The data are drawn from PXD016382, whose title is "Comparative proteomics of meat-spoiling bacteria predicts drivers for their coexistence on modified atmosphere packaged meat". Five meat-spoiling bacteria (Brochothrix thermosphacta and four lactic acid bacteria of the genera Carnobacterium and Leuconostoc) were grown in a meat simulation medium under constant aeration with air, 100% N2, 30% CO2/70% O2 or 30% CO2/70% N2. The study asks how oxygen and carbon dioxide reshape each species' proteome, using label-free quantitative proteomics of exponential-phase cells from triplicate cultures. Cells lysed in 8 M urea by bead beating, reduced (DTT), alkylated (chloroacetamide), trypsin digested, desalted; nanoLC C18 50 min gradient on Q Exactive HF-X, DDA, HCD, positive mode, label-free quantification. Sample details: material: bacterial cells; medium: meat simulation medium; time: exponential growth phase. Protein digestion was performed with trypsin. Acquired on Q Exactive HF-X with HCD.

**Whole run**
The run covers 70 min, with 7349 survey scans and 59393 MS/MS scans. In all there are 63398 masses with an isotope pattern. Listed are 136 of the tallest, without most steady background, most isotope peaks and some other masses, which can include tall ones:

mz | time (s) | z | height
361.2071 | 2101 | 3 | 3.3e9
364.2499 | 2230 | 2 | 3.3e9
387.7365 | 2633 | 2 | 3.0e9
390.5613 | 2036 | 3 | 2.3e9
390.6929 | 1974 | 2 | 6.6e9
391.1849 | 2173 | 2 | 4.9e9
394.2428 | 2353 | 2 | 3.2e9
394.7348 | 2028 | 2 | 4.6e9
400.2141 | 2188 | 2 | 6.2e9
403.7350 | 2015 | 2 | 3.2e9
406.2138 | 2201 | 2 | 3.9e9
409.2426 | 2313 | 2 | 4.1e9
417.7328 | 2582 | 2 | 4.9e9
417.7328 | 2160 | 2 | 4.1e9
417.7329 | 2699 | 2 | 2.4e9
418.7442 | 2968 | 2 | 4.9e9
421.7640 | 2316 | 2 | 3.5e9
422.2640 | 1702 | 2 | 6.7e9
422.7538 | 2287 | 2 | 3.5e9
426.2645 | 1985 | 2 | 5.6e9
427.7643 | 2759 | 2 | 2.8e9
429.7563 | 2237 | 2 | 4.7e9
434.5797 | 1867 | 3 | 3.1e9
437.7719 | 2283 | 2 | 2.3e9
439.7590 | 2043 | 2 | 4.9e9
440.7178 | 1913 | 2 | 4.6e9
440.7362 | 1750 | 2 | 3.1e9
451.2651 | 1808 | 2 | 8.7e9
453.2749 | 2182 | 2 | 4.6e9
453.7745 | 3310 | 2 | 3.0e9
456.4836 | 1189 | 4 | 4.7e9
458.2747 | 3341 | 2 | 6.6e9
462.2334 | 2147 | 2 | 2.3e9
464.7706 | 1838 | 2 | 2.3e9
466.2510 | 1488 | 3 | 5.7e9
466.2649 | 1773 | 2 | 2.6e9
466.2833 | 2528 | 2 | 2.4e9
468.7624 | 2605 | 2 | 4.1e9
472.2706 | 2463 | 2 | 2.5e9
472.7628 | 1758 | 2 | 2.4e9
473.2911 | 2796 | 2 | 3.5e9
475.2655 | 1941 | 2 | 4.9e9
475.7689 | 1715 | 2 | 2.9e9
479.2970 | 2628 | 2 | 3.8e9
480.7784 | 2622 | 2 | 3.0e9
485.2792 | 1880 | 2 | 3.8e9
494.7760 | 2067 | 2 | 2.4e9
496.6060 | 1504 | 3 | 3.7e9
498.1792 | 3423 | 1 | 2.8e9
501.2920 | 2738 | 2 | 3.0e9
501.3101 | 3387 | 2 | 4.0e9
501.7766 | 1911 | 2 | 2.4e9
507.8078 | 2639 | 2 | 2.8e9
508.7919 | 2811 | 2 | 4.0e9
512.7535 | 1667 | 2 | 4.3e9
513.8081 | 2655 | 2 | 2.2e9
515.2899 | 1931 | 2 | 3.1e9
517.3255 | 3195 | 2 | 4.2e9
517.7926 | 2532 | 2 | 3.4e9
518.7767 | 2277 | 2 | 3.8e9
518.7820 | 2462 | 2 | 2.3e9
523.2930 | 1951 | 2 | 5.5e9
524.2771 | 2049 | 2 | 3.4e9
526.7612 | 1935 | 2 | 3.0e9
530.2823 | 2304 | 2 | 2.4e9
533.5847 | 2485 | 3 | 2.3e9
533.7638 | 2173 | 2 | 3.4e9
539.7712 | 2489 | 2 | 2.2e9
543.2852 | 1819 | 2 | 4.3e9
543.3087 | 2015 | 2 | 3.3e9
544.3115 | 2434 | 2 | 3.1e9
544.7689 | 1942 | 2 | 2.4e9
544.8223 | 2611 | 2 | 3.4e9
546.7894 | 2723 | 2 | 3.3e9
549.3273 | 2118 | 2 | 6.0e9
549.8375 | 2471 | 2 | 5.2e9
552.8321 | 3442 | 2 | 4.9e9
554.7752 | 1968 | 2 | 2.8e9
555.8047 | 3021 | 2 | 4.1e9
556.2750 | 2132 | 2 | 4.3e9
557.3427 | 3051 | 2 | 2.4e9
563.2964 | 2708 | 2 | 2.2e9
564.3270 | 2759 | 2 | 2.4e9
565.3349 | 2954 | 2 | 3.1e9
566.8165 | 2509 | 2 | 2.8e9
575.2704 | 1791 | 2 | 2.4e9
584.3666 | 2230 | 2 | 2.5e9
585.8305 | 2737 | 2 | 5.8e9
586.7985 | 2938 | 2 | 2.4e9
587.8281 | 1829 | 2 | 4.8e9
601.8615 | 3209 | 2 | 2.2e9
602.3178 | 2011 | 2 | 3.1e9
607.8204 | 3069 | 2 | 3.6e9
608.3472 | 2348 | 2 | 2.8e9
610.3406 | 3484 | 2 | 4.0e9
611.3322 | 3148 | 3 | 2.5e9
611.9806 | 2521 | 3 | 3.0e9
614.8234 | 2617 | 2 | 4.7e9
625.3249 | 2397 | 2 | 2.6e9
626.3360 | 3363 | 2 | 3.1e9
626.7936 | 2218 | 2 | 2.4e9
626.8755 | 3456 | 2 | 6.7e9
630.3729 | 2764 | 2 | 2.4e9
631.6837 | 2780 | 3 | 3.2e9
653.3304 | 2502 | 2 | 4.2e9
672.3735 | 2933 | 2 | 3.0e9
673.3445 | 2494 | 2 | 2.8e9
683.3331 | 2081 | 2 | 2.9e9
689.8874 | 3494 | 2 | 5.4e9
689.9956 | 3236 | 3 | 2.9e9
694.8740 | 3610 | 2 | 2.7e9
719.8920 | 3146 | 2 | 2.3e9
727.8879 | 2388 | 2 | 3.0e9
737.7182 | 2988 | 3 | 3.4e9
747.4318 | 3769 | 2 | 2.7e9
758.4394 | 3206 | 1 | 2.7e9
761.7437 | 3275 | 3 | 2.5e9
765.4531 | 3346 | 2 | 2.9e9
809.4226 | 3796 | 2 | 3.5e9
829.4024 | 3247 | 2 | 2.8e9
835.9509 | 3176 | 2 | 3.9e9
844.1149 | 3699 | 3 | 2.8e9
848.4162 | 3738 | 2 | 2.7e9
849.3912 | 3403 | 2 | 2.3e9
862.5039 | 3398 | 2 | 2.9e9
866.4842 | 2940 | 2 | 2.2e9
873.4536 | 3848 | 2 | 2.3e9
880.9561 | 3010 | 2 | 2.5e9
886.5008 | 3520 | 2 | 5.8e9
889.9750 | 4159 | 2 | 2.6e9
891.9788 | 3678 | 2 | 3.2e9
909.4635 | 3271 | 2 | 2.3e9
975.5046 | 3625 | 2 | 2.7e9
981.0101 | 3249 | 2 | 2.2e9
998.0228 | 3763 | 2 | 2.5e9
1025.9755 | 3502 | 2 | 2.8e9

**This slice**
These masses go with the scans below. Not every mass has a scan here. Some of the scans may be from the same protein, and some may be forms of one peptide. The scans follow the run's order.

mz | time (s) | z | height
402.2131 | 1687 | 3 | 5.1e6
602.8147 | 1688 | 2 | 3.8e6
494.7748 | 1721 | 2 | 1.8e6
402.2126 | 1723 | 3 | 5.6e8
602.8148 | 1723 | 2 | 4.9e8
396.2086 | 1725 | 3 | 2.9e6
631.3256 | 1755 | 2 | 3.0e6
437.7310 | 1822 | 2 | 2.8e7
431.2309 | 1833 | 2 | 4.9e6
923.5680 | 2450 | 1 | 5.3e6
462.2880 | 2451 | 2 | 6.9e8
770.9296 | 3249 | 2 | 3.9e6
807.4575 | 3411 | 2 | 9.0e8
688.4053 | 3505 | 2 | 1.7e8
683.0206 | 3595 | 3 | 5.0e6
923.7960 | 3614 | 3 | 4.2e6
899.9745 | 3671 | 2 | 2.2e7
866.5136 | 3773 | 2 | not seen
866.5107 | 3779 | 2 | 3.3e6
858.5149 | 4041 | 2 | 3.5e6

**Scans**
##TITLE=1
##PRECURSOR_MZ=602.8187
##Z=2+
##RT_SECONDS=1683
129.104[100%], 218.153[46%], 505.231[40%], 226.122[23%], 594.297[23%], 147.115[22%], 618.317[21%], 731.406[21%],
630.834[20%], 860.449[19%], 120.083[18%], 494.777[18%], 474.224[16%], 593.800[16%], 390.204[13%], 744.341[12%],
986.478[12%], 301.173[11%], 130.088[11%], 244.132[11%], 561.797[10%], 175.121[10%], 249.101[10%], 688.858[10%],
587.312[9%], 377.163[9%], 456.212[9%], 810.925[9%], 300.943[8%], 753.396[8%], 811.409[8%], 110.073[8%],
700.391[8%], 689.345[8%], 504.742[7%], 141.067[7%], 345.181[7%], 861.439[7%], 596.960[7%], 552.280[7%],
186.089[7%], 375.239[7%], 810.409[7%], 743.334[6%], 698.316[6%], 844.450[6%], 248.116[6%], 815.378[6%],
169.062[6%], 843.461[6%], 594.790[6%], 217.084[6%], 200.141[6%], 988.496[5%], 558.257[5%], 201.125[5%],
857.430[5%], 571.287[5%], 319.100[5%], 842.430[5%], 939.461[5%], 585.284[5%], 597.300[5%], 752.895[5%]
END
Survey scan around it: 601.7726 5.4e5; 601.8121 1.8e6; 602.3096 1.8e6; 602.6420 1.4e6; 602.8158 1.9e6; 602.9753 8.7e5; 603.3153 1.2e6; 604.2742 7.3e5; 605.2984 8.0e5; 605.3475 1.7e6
Possible sequences: {"TDKELIDGDAK": 0.90}
Peak assignments:
m/z 147.115: y(1) +K
m/z 218.153: y(2) +A
m/z 390.204: y(4) +GD
m/z 505.231: y(5) +D
m/z 618.317: y(6) +I
m/z 731.406: y(7) +L
m/z 860.449: y(8) +E
m/z 494.777: y(9) 2+ +K
m/z 552.280: y(10) 2+ +D
m/z 217.084: b(2) +TD
m/z 345.181: b(3) +K
m/z 474.224: b(4) +E
m/z 587.312: b(5) +L
m/z 700.391: b(6) +I
m/z 129.104: y(1)-H2O
m/z 130.088: y(1)-NH3
m/z 200.141: y(2)-H2O
m/z 201.125: y(2)-NH3
m/z 842.430: y(8)-H2O
m/z 456.212: b(4)-H2O
m/z 593.800: prec-H2O 2+
m/z 594.297: prec-NH3 2+
m/z 244.132: int DK

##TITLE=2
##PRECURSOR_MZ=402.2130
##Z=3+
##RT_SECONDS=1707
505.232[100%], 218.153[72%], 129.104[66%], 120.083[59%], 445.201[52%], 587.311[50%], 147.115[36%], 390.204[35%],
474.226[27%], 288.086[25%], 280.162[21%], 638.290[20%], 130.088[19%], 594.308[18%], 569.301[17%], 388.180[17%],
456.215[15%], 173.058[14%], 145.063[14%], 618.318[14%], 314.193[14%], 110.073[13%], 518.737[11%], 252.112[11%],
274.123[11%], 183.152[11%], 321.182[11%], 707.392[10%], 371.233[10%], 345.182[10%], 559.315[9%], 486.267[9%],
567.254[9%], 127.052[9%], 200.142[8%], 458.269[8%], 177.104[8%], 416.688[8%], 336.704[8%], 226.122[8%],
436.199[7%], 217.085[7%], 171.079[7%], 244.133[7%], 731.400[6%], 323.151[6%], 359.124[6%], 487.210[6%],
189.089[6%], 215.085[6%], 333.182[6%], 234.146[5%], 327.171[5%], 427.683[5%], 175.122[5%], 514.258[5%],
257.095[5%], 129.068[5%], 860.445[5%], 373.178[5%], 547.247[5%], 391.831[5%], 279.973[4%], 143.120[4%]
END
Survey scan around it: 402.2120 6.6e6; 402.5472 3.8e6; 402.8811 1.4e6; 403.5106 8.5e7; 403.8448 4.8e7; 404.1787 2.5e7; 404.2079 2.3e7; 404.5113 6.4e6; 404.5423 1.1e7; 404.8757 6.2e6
Same neutral mass as scan 1, in a different charge state and at about the same time. Shared peaks include that scan's b(5), y(1), y(2), y(4), y(5), y(6), y(7) and y(8).
Possible sequences: {"TDKELIDGDAK": 0.99}
Peak assignments:
m/z 147.115: y(1) +K
m/z 218.153: y(2) +A
m/z 333.182: y(3) +D
m/z 390.204: y(4) +G
m/z 505.232: y(5) +D
m/z 618.318: y(6) +I
m/z 731.400: y(7) +L
m/z 860.445: y(8) +E
m/z 217.085: b(2) +TD
m/z 345.182: b(3) +K
m/z 474.226: b(4) +E
m/z 587.311: b(5) +L
m/z 129.104: y(1)-H2O
m/z 130.088: y(1)-NH3
m/z 200.142: y(2)-H2O
m/z 373.178: y(4)-NH3
m/z 486.267: y(9)-NH3 2+
m/z 327.171: b(3)-H2O
m/z 456.215: b(4)-H2O
m/z 569.301: b(5)-H2O
m/z 189.089: a(2)
m/z 559.315: a(5)
m/z 145.063: int DG-CO
m/z 173.058: int DG
m/z 244.133: int DK
m/z 288.086: int DGD
m/z 359.124: int DGDA
m/z 371.233: int KEL

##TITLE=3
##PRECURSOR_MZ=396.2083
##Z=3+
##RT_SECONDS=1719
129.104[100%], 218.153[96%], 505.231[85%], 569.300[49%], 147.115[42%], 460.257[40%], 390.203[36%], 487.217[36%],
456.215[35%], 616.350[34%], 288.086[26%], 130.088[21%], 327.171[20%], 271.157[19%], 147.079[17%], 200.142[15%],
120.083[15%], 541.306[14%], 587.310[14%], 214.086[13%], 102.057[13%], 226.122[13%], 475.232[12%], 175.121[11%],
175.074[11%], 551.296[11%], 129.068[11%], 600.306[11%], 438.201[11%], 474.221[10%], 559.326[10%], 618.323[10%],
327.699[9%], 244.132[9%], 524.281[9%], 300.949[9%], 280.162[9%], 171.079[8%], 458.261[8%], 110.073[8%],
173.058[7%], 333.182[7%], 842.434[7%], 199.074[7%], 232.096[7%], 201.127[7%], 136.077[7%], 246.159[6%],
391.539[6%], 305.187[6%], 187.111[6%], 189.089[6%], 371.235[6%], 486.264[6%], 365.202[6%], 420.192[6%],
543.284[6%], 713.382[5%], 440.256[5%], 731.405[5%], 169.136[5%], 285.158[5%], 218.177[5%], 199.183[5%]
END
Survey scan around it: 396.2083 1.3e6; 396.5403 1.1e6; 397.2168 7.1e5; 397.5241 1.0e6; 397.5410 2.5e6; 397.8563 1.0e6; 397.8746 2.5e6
Possible sequences: not identified

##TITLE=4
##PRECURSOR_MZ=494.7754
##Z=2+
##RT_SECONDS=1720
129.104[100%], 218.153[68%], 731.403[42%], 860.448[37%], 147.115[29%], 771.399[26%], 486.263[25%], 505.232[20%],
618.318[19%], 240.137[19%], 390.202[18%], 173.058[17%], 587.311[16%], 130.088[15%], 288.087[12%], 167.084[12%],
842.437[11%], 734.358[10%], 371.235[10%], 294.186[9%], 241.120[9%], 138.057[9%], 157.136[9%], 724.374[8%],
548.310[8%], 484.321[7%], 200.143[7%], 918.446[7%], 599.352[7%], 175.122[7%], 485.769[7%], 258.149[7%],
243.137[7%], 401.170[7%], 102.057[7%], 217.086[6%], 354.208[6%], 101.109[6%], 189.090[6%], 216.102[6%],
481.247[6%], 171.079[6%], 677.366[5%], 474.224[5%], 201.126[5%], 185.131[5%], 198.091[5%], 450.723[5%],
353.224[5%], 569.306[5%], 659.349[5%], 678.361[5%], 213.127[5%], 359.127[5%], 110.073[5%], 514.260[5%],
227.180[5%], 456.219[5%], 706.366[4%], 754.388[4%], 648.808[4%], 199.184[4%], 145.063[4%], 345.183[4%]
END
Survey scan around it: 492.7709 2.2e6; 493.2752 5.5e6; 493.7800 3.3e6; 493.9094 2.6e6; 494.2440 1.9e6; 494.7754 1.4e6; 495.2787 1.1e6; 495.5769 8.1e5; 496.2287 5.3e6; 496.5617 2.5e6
Against scan 2, this peptide measures about 216.08 Da lighter. The peaks in common include that scan's y(1), y(2), y(4), y(5), y(6), y(7) and y(8). Moved by the same mass: scan 2's b(4) to 258.149 (b(2) here), b(5) to 371.235 (b(3) here).
Possible sequences: {"KELIDGDAK": 0.99}
Peak assignments:
m/z 147.115: y(1) +K
m/z 218.153: y(2) +A
m/z 390.202: y(4) +GD
m/z 505.232: y(5) +D
m/z 618.318: y(6) +I
m/z 731.403: y(7) +L
m/z 860.448: y(8) +E
m/z 258.149: b(2) +KE
m/z 371.235: b(3) +L
m/z 484.321: b(4) +I
m/z 599.352: b(5) +D
m/z 771.399: b(7) +GD
m/z 842.437: b(8) +A
m/z 129.104: y(1)-H2O
m/z 130.088: y(1)-NH3
m/z 200.143: y(2)-H2O
m/z 201.126: y(2)-NH3
m/z 240.137: b(2)-H2O
m/z 241.120: b(2)-NH3
m/z 353.224: b(3)-H2O
m/z 354.208: b(3)-NH3
m/z 101.109: a(1)
m/z 485.769: prec-H2O 2+
m/z 486.263: prec-NH3 2+
m/z 145.063: int DG-CO
m/z 173.058: int DG
m/z 199.184: int LI-CO
m/z 227.180: int LI
m/z 243.137: int EL
m/z 288.087: int DGD
m/z 359.127: int DGDA
m/z 401.170: int IDGD
m/z 102.057: imm. E

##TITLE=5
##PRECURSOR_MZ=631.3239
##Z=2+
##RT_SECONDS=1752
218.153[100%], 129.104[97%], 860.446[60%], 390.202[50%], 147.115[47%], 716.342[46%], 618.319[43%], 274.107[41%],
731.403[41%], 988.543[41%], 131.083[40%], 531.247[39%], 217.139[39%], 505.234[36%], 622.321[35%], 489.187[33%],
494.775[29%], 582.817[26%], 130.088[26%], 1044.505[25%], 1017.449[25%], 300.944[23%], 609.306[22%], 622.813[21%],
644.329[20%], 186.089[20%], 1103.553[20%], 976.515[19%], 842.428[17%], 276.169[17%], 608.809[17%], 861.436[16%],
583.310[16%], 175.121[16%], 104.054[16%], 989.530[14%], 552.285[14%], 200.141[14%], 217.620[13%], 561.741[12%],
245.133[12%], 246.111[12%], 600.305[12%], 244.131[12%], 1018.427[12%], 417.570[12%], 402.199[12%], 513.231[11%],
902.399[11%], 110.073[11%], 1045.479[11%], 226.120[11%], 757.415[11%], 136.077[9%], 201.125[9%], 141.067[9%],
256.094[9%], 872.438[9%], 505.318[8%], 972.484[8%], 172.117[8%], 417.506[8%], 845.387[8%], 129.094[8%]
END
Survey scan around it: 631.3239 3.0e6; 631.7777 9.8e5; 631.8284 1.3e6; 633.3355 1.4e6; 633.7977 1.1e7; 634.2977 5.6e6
Against scan 1, this peptide measures about 57.01 Da heavier. Recurring here: that scan's y(2), y(4), y(5), y(6), y(7), y(8), y(9) 2+ and y(10) 2+. Shifted by that mass: that scan's b(3) to 402.199, b(4) to 531.247, b(5) to 644.329, b(6) to 757.415.
Possible sequences: {"[Carbamidomethyl]-TDKELIDGDAK": 0.90}
Peak assignments:
m/z 147.115: y(1) +K
m/z 218.153: y(2) +A
m/z 390.202: y(4) +GD
m/z 505.234: y(5) +D
m/z 618.319: y(6) +I
m/z 731.403: y(7) +L
m/z 860.446: y(8) +E
m/z 988.543: y(9) +K
m/z 494.775: y(9) 2+
m/z 1103.553: y(10) +D
m/z 552.285: y(10) 2+
m/z 274.107: b(2) +[Carbamidomethyl]-TD
m/z 402.199: b(3) +K
m/z 531.247: b(4) +E
m/z 644.329: b(5) +L
m/z 757.415: b(6) +I
m/z 872.438: b(7) +D
m/z 1044.505: b(9) +GD
m/z 129.104: y(1)-H2O
m/z 130.088: y(1)-NH3
m/z 200.141: y(2)-H2O
m/z 201.125: y(2)-NH3
m/z 600.305: y(6)-H2O
m/z 842.428: y(8)-H2O
m/z 256.094: b(2)-H2O
m/z 513.231: b(4)-H2O
m/z 131.083: a(1)
m/z 246.111: a(2)
m/z 622.321: prec-H2O 2+
m/z 622.813: prec-NH3 2+
m/z 244.131: int DK

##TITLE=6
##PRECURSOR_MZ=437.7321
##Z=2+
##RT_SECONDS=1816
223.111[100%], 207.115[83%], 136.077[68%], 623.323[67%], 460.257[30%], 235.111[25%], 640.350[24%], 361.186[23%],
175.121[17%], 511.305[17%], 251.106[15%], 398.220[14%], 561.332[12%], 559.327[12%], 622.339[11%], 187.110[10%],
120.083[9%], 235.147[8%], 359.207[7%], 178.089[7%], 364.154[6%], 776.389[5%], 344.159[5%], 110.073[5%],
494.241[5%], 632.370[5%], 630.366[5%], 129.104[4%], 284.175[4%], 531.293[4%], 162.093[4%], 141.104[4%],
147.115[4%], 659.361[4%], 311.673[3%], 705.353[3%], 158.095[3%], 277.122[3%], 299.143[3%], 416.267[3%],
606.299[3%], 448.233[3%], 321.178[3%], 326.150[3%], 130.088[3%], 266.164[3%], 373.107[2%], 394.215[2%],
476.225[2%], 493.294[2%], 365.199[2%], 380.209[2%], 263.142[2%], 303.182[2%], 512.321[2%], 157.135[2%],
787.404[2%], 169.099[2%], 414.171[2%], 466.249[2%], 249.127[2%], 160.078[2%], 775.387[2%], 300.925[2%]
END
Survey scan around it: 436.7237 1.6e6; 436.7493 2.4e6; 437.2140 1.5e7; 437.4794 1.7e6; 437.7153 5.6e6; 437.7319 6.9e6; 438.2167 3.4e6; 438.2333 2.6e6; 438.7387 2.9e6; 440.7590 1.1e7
Possible sequences: {"SFEIGGHK": 0.99}
Peak assignments:
m/z 147.115: y(1) +K
m/z 284.175: y(2) +H
m/z 398.220: y(4) +GG
m/z 511.305: y(5) +I
m/z 640.350: y(6) +E
m/z 394.215: y(7) 2+ +F
m/z 235.111: b(2) +SF
m/z 364.154: b(3) +E
m/z 129.104: y(1)-H2O
m/z 130.088: y(1)-NH3
m/z 266.164: y(2)-H2O
m/z 380.209: y(4)-H2O
m/z 622.339: y(6)-H2O
m/z 623.323: y(6)-NH3
m/z 311.673: y(6)-H2O 2+
m/z 207.115: a(2)
m/z 365.199: int IGGH
m/z 110.073: imm. H
m/z 120.083: imm. F

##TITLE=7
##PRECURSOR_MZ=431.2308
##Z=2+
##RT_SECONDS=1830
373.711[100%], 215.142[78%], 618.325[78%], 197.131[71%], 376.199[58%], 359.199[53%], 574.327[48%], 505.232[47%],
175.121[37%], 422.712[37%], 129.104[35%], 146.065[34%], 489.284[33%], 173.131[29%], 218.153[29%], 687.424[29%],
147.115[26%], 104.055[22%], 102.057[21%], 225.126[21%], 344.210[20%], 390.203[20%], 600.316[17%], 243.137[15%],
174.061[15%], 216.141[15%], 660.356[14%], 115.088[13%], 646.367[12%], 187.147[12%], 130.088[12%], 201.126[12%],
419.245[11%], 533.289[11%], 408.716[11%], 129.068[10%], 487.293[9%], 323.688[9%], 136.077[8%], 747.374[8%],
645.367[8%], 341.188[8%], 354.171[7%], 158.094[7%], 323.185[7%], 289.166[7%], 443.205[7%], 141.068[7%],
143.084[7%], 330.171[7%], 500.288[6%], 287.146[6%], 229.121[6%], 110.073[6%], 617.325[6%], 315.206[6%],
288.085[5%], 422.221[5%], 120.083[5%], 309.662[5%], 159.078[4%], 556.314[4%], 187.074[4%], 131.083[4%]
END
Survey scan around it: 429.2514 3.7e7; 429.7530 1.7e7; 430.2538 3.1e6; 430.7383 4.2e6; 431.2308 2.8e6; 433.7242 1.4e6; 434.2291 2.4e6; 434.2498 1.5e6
Possible sequences: {"ELIDGDAK via the M+1 peak": 0.99}
Peak assignments:
m/z 147.115: y(1) +K
m/z 218.153: y(2) +A
m/z 390.203: y(4) +GD
m/z 505.232: y(5) +D
m/z 309.662: y(6) 2+ +I
m/z 243.137: b(2) +EL
m/z 129.104: y(1)-H2O
m/z 130.088: y(1)-NH3
m/z 201.126: y(2)-NH3
m/z 225.126: b(2)-H2O
m/z 102.057: a(1)
m/z 215.142: a(2)
m/z 288.085: int DGD

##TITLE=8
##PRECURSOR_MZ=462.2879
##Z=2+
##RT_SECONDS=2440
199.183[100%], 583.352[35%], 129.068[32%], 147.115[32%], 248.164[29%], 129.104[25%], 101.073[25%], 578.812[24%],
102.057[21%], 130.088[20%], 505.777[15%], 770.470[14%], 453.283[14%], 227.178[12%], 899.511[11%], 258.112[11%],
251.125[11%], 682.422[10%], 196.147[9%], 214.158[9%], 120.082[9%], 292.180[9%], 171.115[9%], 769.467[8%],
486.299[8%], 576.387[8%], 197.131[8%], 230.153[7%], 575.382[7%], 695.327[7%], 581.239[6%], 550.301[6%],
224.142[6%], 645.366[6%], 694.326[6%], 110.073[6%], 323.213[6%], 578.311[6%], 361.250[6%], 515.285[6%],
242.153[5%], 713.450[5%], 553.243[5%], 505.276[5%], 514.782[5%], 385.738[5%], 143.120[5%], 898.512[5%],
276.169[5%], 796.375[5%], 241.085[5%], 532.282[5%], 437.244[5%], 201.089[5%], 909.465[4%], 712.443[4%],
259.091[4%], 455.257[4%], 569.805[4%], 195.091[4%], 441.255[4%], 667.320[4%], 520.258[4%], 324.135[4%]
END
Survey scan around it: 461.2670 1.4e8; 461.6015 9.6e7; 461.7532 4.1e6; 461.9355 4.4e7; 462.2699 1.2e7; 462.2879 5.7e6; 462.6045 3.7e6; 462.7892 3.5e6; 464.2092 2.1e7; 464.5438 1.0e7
Possible sequences: {"QIVPPLEK": 0.95}
Peak assignments:
m/z 147.115: y(1) +K
m/z 486.299: y(4) +PLE
m/z 583.352: y(5) +P
m/z 292.180: y(5) 2+
m/z 682.422: y(6) +V
m/z 242.153: b(2) +QI
m/z 129.104: y(1)-H2O
m/z 130.088: y(1)-NH3
m/z 224.142: b(2)-H2O
m/z 323.213: b(3)-H2O
m/z 101.073: a(1)
m/z 214.158: a(2)
m/z 453.283: prec-H2O 2+
m/z 437.244: int PPLE
m/z 102.057: imm. E
Probable co-eluting peptide: LIGAEEGHITLTK/3 at m/z 461.27, with b(2) 227.178, y(2) 248.164, y(3) 361.250, y(5) 575.382, y(6) 712.443, y(7) 769.467, y(8) 898.512

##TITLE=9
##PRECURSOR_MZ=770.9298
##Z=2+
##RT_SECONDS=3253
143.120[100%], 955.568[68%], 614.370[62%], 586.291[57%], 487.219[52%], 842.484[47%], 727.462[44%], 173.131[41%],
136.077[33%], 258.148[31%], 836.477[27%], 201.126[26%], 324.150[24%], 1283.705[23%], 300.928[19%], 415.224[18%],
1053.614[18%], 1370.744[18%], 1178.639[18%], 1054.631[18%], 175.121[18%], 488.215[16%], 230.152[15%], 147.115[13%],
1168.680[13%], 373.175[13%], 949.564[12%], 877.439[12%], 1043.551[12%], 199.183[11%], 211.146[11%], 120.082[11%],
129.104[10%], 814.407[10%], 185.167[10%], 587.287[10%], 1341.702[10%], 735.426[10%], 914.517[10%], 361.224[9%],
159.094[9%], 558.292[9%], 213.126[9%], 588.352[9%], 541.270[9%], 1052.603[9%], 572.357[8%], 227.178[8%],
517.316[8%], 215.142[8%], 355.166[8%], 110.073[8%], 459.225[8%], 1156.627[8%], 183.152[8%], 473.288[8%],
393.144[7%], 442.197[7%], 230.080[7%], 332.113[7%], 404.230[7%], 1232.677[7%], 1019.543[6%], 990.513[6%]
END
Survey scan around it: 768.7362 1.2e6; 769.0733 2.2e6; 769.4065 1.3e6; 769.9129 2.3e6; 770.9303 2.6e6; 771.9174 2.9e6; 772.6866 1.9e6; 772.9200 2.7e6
Possible sequences: {"[Carbamidomethyl]-ISDNVIDLPGVVSR": 0.90}
Peak assignments:
m/z 175.121: y(1) +R
m/z 361.224: y(3) +VS
m/z 517.316: y(5) +GV
m/z 614.370: y(6) +P
m/z 842.484: y(8) +DL
m/z 955.568: y(9) +I
m/z 1054.631: y(10) +V
m/z 1168.680: y(11) +N
m/z 1283.705: y(12) +D
m/z 1370.744: y(13) +S
m/z 258.148: b(2) +[Carbamidomethyl]-IS
m/z 373.175: b(3) +D
m/z 487.219: b(4) +N
m/z 586.291: b(5) +V
m/z 814.407: b(7) +ID
m/z 355.166: b(3)-H2O
m/z 143.120: a(1)
m/z 230.152: a(2)
m/z 459.225: a(4)
m/z 558.292: a(5)
m/z 183.152: int LP-CO
m/z 211.146: int LP
m/z 230.080: int DN

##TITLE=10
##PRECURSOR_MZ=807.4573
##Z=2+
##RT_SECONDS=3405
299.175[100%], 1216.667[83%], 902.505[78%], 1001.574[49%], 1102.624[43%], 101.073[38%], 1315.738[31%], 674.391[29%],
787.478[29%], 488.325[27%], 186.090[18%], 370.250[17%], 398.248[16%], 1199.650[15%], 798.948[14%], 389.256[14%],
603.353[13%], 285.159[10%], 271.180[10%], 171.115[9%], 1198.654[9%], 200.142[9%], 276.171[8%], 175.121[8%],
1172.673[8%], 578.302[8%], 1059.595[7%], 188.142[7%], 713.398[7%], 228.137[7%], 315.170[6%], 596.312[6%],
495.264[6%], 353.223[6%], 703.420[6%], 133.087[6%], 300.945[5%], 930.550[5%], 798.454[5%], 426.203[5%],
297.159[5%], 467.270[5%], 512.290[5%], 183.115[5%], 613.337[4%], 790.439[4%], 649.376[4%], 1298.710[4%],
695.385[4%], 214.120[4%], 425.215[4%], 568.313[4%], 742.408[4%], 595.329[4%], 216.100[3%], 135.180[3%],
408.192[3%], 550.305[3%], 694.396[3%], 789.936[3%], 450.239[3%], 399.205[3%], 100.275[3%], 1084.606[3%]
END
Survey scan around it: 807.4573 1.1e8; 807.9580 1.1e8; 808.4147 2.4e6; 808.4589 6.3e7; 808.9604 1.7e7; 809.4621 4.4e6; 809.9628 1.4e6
Possible sequences: {"IGQVNTVDIADVLTR": 0.99}
Peak assignments:
m/z 175.121: y(1) +R
m/z 276.171: y(2) +T
m/z 389.256: y(3) +L
m/z 488.325: y(4) +V
m/z 603.353: y(5) +D
m/z 674.391: y(6) +A
m/z 787.478: y(7) +I
m/z 902.505: y(8) +D
m/z 1001.574: y(9) +V
m/z 1102.624: y(10) +T
m/z 1216.667: y(11) +N
m/z 1315.738: y(12) +V
m/z 171.115: b(2) +IG
m/z 299.175: b(3) +Q
m/z 398.248: b(4) +V
m/z 512.290: b(5) +N
m/z 613.337: b(6) +T
m/z 1084.606: y(10)-H2O
m/z 1198.654: y(11)-H2O
m/z 1199.650: y(11)-NH3
m/z 1298.710: y(12)-NH3
m/z 713.398: y(13)-H2O 2+
m/z 495.264: b(5)-NH3
m/z 595.329: b(6)-H2O
m/z 596.312: b(6)-NH3
m/z 694.396: b(7)-H2O
m/z 695.385: b(7)-NH3
m/z 271.180: a(3)
m/z 370.250: a(4)
m/z 798.454: prec-H2O 2+
m/z 798.948: prec-NH3 2+
m/z 186.090: int GQ
m/z 200.142: int QV-CO
m/z 214.120: int VN
m/z 216.100: int NT
m/z 228.137: int QV
m/z 285.159: int GQV
m/z 297.159: int VNT-H2O
m/z 315.170: int VNT
m/z 399.205: int GQVN
m/z 101.073: imm. Q
Probable co-eluting peptide: QNSILENITSVQLR/2 at m/z 807.96, with y(6) 703.420, y(8) 930.550, y(9) 1059.595, y(10) 1172.673

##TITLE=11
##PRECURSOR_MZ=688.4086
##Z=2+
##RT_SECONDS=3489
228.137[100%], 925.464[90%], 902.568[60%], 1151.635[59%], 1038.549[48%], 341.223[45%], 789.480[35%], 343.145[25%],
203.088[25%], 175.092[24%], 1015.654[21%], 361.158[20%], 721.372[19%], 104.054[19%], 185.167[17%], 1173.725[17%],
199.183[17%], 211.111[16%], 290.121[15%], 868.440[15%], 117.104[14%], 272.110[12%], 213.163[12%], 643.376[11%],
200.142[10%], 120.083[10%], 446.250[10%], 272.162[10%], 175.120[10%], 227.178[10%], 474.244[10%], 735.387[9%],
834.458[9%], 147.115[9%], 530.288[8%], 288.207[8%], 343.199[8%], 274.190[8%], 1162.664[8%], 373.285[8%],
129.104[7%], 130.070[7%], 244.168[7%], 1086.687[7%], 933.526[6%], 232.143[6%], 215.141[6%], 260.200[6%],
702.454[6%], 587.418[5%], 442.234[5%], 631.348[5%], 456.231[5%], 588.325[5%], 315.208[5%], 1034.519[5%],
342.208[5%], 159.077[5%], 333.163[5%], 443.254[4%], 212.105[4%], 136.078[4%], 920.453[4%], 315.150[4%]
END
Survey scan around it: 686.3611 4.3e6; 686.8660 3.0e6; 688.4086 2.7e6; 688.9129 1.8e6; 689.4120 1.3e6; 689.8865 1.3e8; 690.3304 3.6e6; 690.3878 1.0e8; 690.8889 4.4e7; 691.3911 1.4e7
Possible sequences: {"MASAIISDTLLLK": 0.99}
Peak assignments:
m/z 147.115: y(1) +K
m/z 260.200: y(2) +L
m/z 373.285: y(3) +L
m/z 587.418: y(5) +TL
m/z 702.454: y(6) +D
m/z 789.480: y(7) +S
m/z 902.568: y(8) +I
m/z 1015.654: y(9) +I
m/z 1086.687: y(10) +A
m/z 1173.725: y(11) +S
m/z 203.088: b(2) +MA
m/z 290.121: b(3) +S
m/z 361.158: b(4) +A
m/z 474.244: b(5) +I
m/z 129.104: y(1)-H2O
m/z 272.110: b(3)-H2O
m/z 343.145: b(4)-H2O
m/z 456.231: b(5)-H2O
m/z 175.092: a(2)
m/z 333.163: a(4)
m/z 446.250: a(5)
m/z 272.162: int SAI
m/z 343.199: int ASAI
m/z 443.254: int DTLL
m/z 104.054: imm. M

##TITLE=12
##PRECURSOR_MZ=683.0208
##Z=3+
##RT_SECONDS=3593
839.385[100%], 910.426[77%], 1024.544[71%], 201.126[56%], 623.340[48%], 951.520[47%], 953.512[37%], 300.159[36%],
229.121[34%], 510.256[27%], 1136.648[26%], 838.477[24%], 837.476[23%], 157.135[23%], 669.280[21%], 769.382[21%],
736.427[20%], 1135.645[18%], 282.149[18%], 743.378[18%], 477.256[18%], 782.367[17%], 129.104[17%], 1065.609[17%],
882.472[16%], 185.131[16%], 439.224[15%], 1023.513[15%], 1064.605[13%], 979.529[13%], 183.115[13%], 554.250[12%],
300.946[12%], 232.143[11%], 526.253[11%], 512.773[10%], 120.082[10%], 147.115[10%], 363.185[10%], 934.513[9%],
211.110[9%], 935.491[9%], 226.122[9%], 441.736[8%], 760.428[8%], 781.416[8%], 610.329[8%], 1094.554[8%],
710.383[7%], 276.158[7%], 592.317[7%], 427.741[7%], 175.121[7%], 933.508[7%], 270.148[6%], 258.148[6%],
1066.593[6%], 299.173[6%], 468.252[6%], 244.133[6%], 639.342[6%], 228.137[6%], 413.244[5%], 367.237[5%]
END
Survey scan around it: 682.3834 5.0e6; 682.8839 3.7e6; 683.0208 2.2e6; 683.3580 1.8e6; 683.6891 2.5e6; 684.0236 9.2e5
Possible sequences: {"DKPALEDLAAIAGLDDYEK": 0.99}
Peak assignments:
m/z 147.115: y(1) +K
m/z 276.158: y(2) +E
m/z 439.224: y(3) +Y
m/z 554.250: y(4) +D
m/z 669.280: y(5) +D
m/z 782.367: y(6) +L
m/z 839.385: y(7) +G
m/z 910.426: y(8) +A
m/z 1023.513: y(9) +I
m/z 1094.554: y(10) +A
m/z 244.133: b(2) +DK
m/z 769.382: b(7)
m/z 882.472: b(8) +L
m/z 441.736: b(8) 2+
m/z 953.512: b(9) +A
m/z 477.256: b(9) 2+
m/z 1024.544: b(10) +A
m/z 512.773: b(10) 2+
m/z 129.104: y(1)-H2O
m/z 258.148: y(2)-H2O
m/z 211.110: y(3)-H2O 2+
m/z 226.122: b(2)-H2O
m/z 935.491: b(9)-H2O
m/z 468.252: b(9)-H2O 2+
m/z 157.135: int AL-CO
m/z 185.131: int AL
m/z 201.126: int DL-CO
m/z 229.121: int DL
m/z 300.159: int DLA
m/z 639.342: int PALEDL

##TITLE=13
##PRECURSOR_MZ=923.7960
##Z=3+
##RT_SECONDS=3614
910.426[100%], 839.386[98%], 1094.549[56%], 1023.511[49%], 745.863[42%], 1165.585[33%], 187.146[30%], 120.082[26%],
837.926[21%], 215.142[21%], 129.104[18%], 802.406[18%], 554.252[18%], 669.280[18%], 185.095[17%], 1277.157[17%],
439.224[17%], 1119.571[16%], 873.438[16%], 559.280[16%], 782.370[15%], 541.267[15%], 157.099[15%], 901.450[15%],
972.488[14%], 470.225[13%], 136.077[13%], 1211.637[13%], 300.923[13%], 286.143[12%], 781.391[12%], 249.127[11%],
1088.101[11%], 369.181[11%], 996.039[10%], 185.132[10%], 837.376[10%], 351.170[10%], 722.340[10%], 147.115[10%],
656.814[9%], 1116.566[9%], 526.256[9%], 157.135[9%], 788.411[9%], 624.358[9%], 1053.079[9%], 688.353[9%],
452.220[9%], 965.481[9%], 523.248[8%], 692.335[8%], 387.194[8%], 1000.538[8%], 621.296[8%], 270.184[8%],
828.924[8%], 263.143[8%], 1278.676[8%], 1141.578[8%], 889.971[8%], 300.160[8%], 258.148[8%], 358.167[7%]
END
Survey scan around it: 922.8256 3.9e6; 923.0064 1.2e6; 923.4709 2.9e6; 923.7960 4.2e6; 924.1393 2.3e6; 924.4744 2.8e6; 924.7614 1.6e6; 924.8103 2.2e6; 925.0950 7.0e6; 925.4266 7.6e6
Possible sequences: {"SPTTTAYDKPALEDLAAIAGLDDYEK via the M+1 peak": 0.99}
Peak assignments:
m/z 147.115: y(1) +K
m/z 439.224: y(3) +YE
m/z 554.252: y(4) +D
m/z 669.280: y(5) +D
m/z 782.370: y(6) +L
m/z 839.386: y(7) +G
m/z 910.426: y(8) +A
m/z 1023.511: y(9) +I
m/z 1094.549: y(10) +A
m/z 1165.585: y(11) +A
m/z 1278.676: y(12) +L
m/z 185.095: b(2) +SP
m/z 286.143: b(3) +T
m/z 387.194: b(4) +T
m/z 559.280: b(6) +TA
m/z 722.340: b(7) +Y
m/z 837.376: b(8) +D
m/z 688.353: b(13) 2+
m/z 745.863: b(14) 2+ +D
m/z 802.406: b(15) 2+ +L
m/z 837.926: b(16) 2+ +A
m/z 873.438: b(17) 2+ +A
m/z 129.104: y(1)-H2O
m/z 369.181: b(4)-H2O
m/z 470.225: b(5)-H2O
m/z 541.267: b(6)-H2O
m/z 523.248: b(10)-NH3 2+
m/z 828.924: b(16)-H2O 2+
m/z 157.099: a(2)
m/z 258.148: a(3)
m/z 157.135: int AL-CO
m/z 185.132: int AL
m/z 300.160: int PTT
m/z 358.167: int LED
m/z 526.256: int PALED
m/z 136.077: imm. Y

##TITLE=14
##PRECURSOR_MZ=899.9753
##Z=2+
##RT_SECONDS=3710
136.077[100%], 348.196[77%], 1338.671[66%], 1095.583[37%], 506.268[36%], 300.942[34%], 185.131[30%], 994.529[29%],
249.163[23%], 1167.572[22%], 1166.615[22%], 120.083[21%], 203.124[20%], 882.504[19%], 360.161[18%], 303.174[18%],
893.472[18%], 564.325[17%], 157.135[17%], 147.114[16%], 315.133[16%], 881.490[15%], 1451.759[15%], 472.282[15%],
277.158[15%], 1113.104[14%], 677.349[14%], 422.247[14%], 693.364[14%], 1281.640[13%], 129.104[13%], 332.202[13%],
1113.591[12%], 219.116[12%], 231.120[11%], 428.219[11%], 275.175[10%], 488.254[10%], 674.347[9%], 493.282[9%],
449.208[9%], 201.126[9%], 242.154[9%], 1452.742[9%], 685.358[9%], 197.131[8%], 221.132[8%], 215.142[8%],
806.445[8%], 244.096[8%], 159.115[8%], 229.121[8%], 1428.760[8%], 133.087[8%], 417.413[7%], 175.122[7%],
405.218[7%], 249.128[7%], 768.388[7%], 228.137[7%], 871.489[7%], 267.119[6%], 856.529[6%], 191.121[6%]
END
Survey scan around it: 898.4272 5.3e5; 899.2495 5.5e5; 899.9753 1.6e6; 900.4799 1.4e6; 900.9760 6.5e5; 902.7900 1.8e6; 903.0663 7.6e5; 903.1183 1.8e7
Possible sequences: {"ALYLGDATTSIEAAFGAK": 0.99}
Peak assignments:
m/z 147.114: y(1) +K
m/z 275.175: y(3) +GA
m/z 422.247: y(4) +F
m/z 493.282: y(5) +A
m/z 564.325: y(6) +A
m/z 693.364: y(7) +E
m/z 806.445: y(8) +I
m/z 893.472: y(9) +S
m/z 994.529: y(10) +T
m/z 1095.583: y(11) +T
m/z 1166.615: y(12) +A
m/z 1281.640: y(13) +D
m/z 1338.671: y(14) +G
m/z 1451.759: y(15) +L
m/z 185.131: b(2) +AL
m/z 348.196: b(3) +Y
m/z 129.104: y(1)-H2O
m/z 201.126: y(2)-NH3
m/z 405.218: y(4)-NH3
m/z 157.135: a(2)
m/z 191.121: int AF-CO
m/z 219.116: int AF
m/z 244.096: int GDA
m/z 249.163: int LY-CO
m/z 277.158: int LY
m/z 449.208: int YLGD
m/z 120.083: imm. F
m/z 136.077: imm. Y

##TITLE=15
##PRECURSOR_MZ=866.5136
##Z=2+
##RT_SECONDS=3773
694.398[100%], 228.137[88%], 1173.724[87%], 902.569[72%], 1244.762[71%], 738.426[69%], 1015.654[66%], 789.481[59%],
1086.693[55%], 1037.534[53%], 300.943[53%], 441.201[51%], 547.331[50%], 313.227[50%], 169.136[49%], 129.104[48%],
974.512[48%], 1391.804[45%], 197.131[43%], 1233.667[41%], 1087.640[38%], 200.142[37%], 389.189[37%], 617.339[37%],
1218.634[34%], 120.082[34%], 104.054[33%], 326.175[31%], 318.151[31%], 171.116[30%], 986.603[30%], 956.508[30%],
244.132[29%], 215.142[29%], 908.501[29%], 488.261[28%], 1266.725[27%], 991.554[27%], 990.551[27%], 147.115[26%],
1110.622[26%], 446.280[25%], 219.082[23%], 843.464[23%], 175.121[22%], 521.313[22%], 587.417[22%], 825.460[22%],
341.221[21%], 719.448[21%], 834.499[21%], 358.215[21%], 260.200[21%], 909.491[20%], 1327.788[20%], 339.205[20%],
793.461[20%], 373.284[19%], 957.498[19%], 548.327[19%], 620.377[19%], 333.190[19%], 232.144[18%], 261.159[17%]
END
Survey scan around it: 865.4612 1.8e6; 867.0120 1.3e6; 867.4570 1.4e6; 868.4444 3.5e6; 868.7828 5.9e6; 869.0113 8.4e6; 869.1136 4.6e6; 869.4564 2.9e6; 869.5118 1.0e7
Relative to scan 11, this peptide measures about 356.21 Da heavier. Recurring here: that scan's y(2), y(3), y(5), y(7), y(8), y(9), y(10) and y(11).
Possible sequences: {"VAGLM[Oxidation]ASAIISDTLLLK": 0.99}
Peak assignments:
m/z 147.115: y(1) +K
m/z 260.200: y(2) +L
m/z 373.284: y(3) +L
m/z 587.417: y(5) +TL
m/z 789.481: y(7) +SD
m/z 902.569: y(8) +I
m/z 1015.654: y(9) +I
m/z 1086.693: y(10) +A
m/z 1173.724: y(11) +S
m/z 1244.762: y(12) +A
m/z 1391.804: y(13) +M[Oxidation]
m/z 171.116: b(2) +VA
m/z 228.137: b(3) +G
m/z 341.221: b(4) +L
m/z 488.261: b(5) +M[Oxidation]
m/z 129.104: y(1)-H2O
m/z 200.142: a(3)
m/z 313.227: a(4)
m/z 318.151: int GLM[Oxidation]
m/z 389.189: int AGLM[Oxidation]
m/z 104.054: imm. M

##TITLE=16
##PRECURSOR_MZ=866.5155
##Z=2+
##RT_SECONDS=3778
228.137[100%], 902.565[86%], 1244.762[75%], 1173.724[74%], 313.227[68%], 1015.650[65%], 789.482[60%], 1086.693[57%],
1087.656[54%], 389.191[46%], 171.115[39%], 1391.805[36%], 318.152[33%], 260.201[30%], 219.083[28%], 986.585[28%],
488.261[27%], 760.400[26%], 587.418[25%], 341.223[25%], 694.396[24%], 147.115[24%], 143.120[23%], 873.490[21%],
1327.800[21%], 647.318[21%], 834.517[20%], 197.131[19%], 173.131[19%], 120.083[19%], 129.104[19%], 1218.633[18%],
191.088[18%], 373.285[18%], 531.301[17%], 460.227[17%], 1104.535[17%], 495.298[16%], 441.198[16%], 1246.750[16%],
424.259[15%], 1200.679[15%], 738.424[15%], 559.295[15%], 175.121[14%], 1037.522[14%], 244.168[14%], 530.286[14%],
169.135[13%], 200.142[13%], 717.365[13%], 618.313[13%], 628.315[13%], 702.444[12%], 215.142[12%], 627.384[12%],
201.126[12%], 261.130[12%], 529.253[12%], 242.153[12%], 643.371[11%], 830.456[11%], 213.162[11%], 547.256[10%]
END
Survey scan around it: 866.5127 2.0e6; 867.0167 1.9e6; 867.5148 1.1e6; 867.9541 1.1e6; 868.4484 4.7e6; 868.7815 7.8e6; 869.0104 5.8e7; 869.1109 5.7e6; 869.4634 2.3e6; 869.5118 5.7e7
The same precursor as scan 15 and at about the same time. Shared peaks include scan 15's y(5), y(7), y(8), y(9), y(10), y(11), y(12) and y(13).
Possible sequences: {"VAGLM[Oxidation]ASAIISDTLLLK": 0.99}
Peak assignments:
m/z 147.115: y(1) +K
m/z 260.201: y(2) +L
m/z 373.285: y(3) +L
m/z 587.418: y(5) +TL
m/z 702.444: y(6) +D
m/z 789.482: y(7) +S
m/z 902.565: y(8) +I
m/z 1015.650: y(9) +I
m/z 1086.693: y(10) +A
m/z 1173.724: y(11) +S
m/z 1244.762: y(12) +A
m/z 1391.805: y(13) +M[Oxidation]
m/z 171.115: b(2) +VA
m/z 228.137: b(3) +G
m/z 341.223: b(4) +L
m/z 488.261: b(5) +M[Oxidation]
m/z 559.295: b(6) +A
m/z 717.365: b(8) +SA
m/z 830.456: b(9) +I
m/z 129.104: y(1)-H2O
m/z 1327.800: y(13)-CH4SO
m/z 424.259: b(5)-CH4SO
m/z 495.298: b(6)-CH4SO
m/z 628.315: b(7)-H2O
m/z 143.120: a(2)
m/z 200.142: a(3)
m/z 313.227: a(4)
m/z 531.301: a(6)
m/z 834.517: prec-CH4SO 2+
m/z 173.131: int IS-CO
m/z 191.088: int M[Oxidation]A-CO
m/z 197.131: int TL-H2O
m/z 201.126: int IS
m/z 215.142: int TL
m/z 219.083: int M[Oxidation]A
m/z 242.153: int AGL
m/z 261.130: int LM[Oxidation]
m/z 318.152: int GLM[Oxidation]
m/z 389.191: int AGLM[Oxidation]

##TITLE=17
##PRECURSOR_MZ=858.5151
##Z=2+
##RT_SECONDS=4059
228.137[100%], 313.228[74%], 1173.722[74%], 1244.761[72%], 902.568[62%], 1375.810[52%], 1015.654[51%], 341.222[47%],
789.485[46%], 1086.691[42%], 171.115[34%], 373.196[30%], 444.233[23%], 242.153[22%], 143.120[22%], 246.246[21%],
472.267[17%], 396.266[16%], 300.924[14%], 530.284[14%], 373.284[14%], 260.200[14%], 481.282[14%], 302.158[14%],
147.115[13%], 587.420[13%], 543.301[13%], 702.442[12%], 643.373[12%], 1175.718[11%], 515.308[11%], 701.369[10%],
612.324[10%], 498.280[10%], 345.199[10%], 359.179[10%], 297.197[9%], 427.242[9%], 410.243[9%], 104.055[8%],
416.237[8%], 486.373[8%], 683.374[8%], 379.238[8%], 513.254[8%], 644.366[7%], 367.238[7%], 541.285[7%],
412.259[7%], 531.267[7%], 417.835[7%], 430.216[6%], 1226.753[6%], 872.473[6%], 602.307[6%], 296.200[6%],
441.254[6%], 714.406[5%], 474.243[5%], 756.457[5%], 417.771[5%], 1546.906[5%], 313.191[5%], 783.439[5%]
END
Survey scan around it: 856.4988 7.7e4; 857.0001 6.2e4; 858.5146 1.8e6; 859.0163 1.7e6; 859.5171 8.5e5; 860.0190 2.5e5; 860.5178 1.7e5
Relative to scan 15, the neutral mass is about 16.00 Da lighter. Shared peaks include that scan's y(3), y(5), y(7), y(8), y(9), y(10), y(11) and y(12). Shifted by that mass: scan 15's b(5) to 472.267, y(13) to 1375.810.
Possible sequences: {"VAGLMASAIISDTLLLK": 0.99}
Peak assignments:
m/z 147.115: y(1) +K
m/z 260.200: y(2) +L
m/z 373.284: y(3) +L
m/z 486.373: y(4) +L
m/z 587.420: y(5) +T
m/z 702.442: y(6) +D
m/z 789.485: y(7) +S
m/z 902.568: y(8) +I
m/z 1015.654: y(9) +I
m/z 1086.691: y(10) +A
m/z 1173.722: y(11) +S
m/z 1244.761: y(12) +A
m/z 1375.810: y(13) +M
m/z 171.115: b(2) +VA
m/z 228.137: b(3) +G
m/z 341.222: b(4) +L
m/z 472.267: b(5) +M
m/z 543.301: b(6) +A
m/z 701.369: b(8) +SA
m/z 1226.753: y(12)-H2O
m/z 612.324: b(7)-H2O
m/z 143.120: a(2)
m/z 313.228: a(4)
m/z 515.308: a(6)
m/z 242.153: int AGL
m/z 302.158: int GLM
m/z 373.196: int AGLM
m/z 104.055: imm. M

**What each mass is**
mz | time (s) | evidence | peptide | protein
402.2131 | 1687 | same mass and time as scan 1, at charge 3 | TDKELIDGDAK | inorganic diphosphatase (A0A9Q3XUY3)
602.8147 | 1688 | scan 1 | TDKELIDGDAK | inorganic diphosphatase (A0A9Q3XUY3)
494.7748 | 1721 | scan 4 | KELIDGDAK | inorganic diphosphatase (A0A9Q3XUY3)
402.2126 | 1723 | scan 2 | TDKELIDGDAK | inorganic diphosphatase (A0A9Q3XUY3)
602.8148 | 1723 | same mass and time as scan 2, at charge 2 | TDKELIDGDAK | inorganic diphosphatase (A0A9Q3XUY3)
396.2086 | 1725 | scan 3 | unknown | -
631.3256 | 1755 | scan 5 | [Carbamidomethyl]-TDKELIDGDAK | inorganic diphosphatase (A0A9Q3XUY3)
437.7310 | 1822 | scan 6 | SFEIGGHK | inorganic diphosphatase (A0A9Q3XUY3)
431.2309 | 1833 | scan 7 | ELIDGDAK via the M+1 peak | inorganic diphosphatase (A0A9Q3XUY3)
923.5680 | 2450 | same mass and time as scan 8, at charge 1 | QIVPPLEK | inorganic diphosphatase (A0A9Q3XUY3)
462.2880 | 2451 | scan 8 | QIVPPLEK | inorganic diphosphatase (A0A9Q3XUY3)
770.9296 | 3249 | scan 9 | [Carbamidomethyl]-ISDNVIDLPGVVSR | inorganic diphosphatase (A0A9Q3XUY3)
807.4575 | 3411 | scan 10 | IGQVNTVDIADVLTR | inorganic diphosphatase (A0A9Q3XUY3)
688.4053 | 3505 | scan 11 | MASAIISDTLLLK | inorganic diphosphatase (A0A9Q3XUY3)
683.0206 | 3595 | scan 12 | DKPALEDLAAIAGLDDYEK | inorganic diphosphatase (A0A9Q3XUY3)
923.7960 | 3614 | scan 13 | SPTTTAYDKPALEDLAAIAGLDDYEK via the M+1 peak | inorganic diphosphatase (A0A9Q3XUY3)
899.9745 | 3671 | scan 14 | ALYLGDATTSIEAAFGAK | inorganic diphosphatase (A0A9Q3XUY3)
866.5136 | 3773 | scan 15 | VAGLM[Oxidation]ASAIISDTLLLK | inorganic diphosphatase (A0A9Q3XUY3)
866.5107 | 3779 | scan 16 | VAGLM[Oxidation]ASAIISDTLLLK | inorganic diphosphatase (A0A9Q3XUY3)
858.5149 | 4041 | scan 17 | VAGLMASAIISDTLLLK | inorganic diphosphatase (A0A9Q3XUY3)

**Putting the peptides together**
- Scans 1, 2, 4, 5, 6, 7, 8, 9, 10, 11, 12, 13, 14, 15, 16 and 17: 12 peptides of inorganic diphosphatase (C122C_0319, A0A9Q3XUY3). These scans cover residues 135-177, 193-211, 214-228, 258-289 and 292-299 of its 301 residues.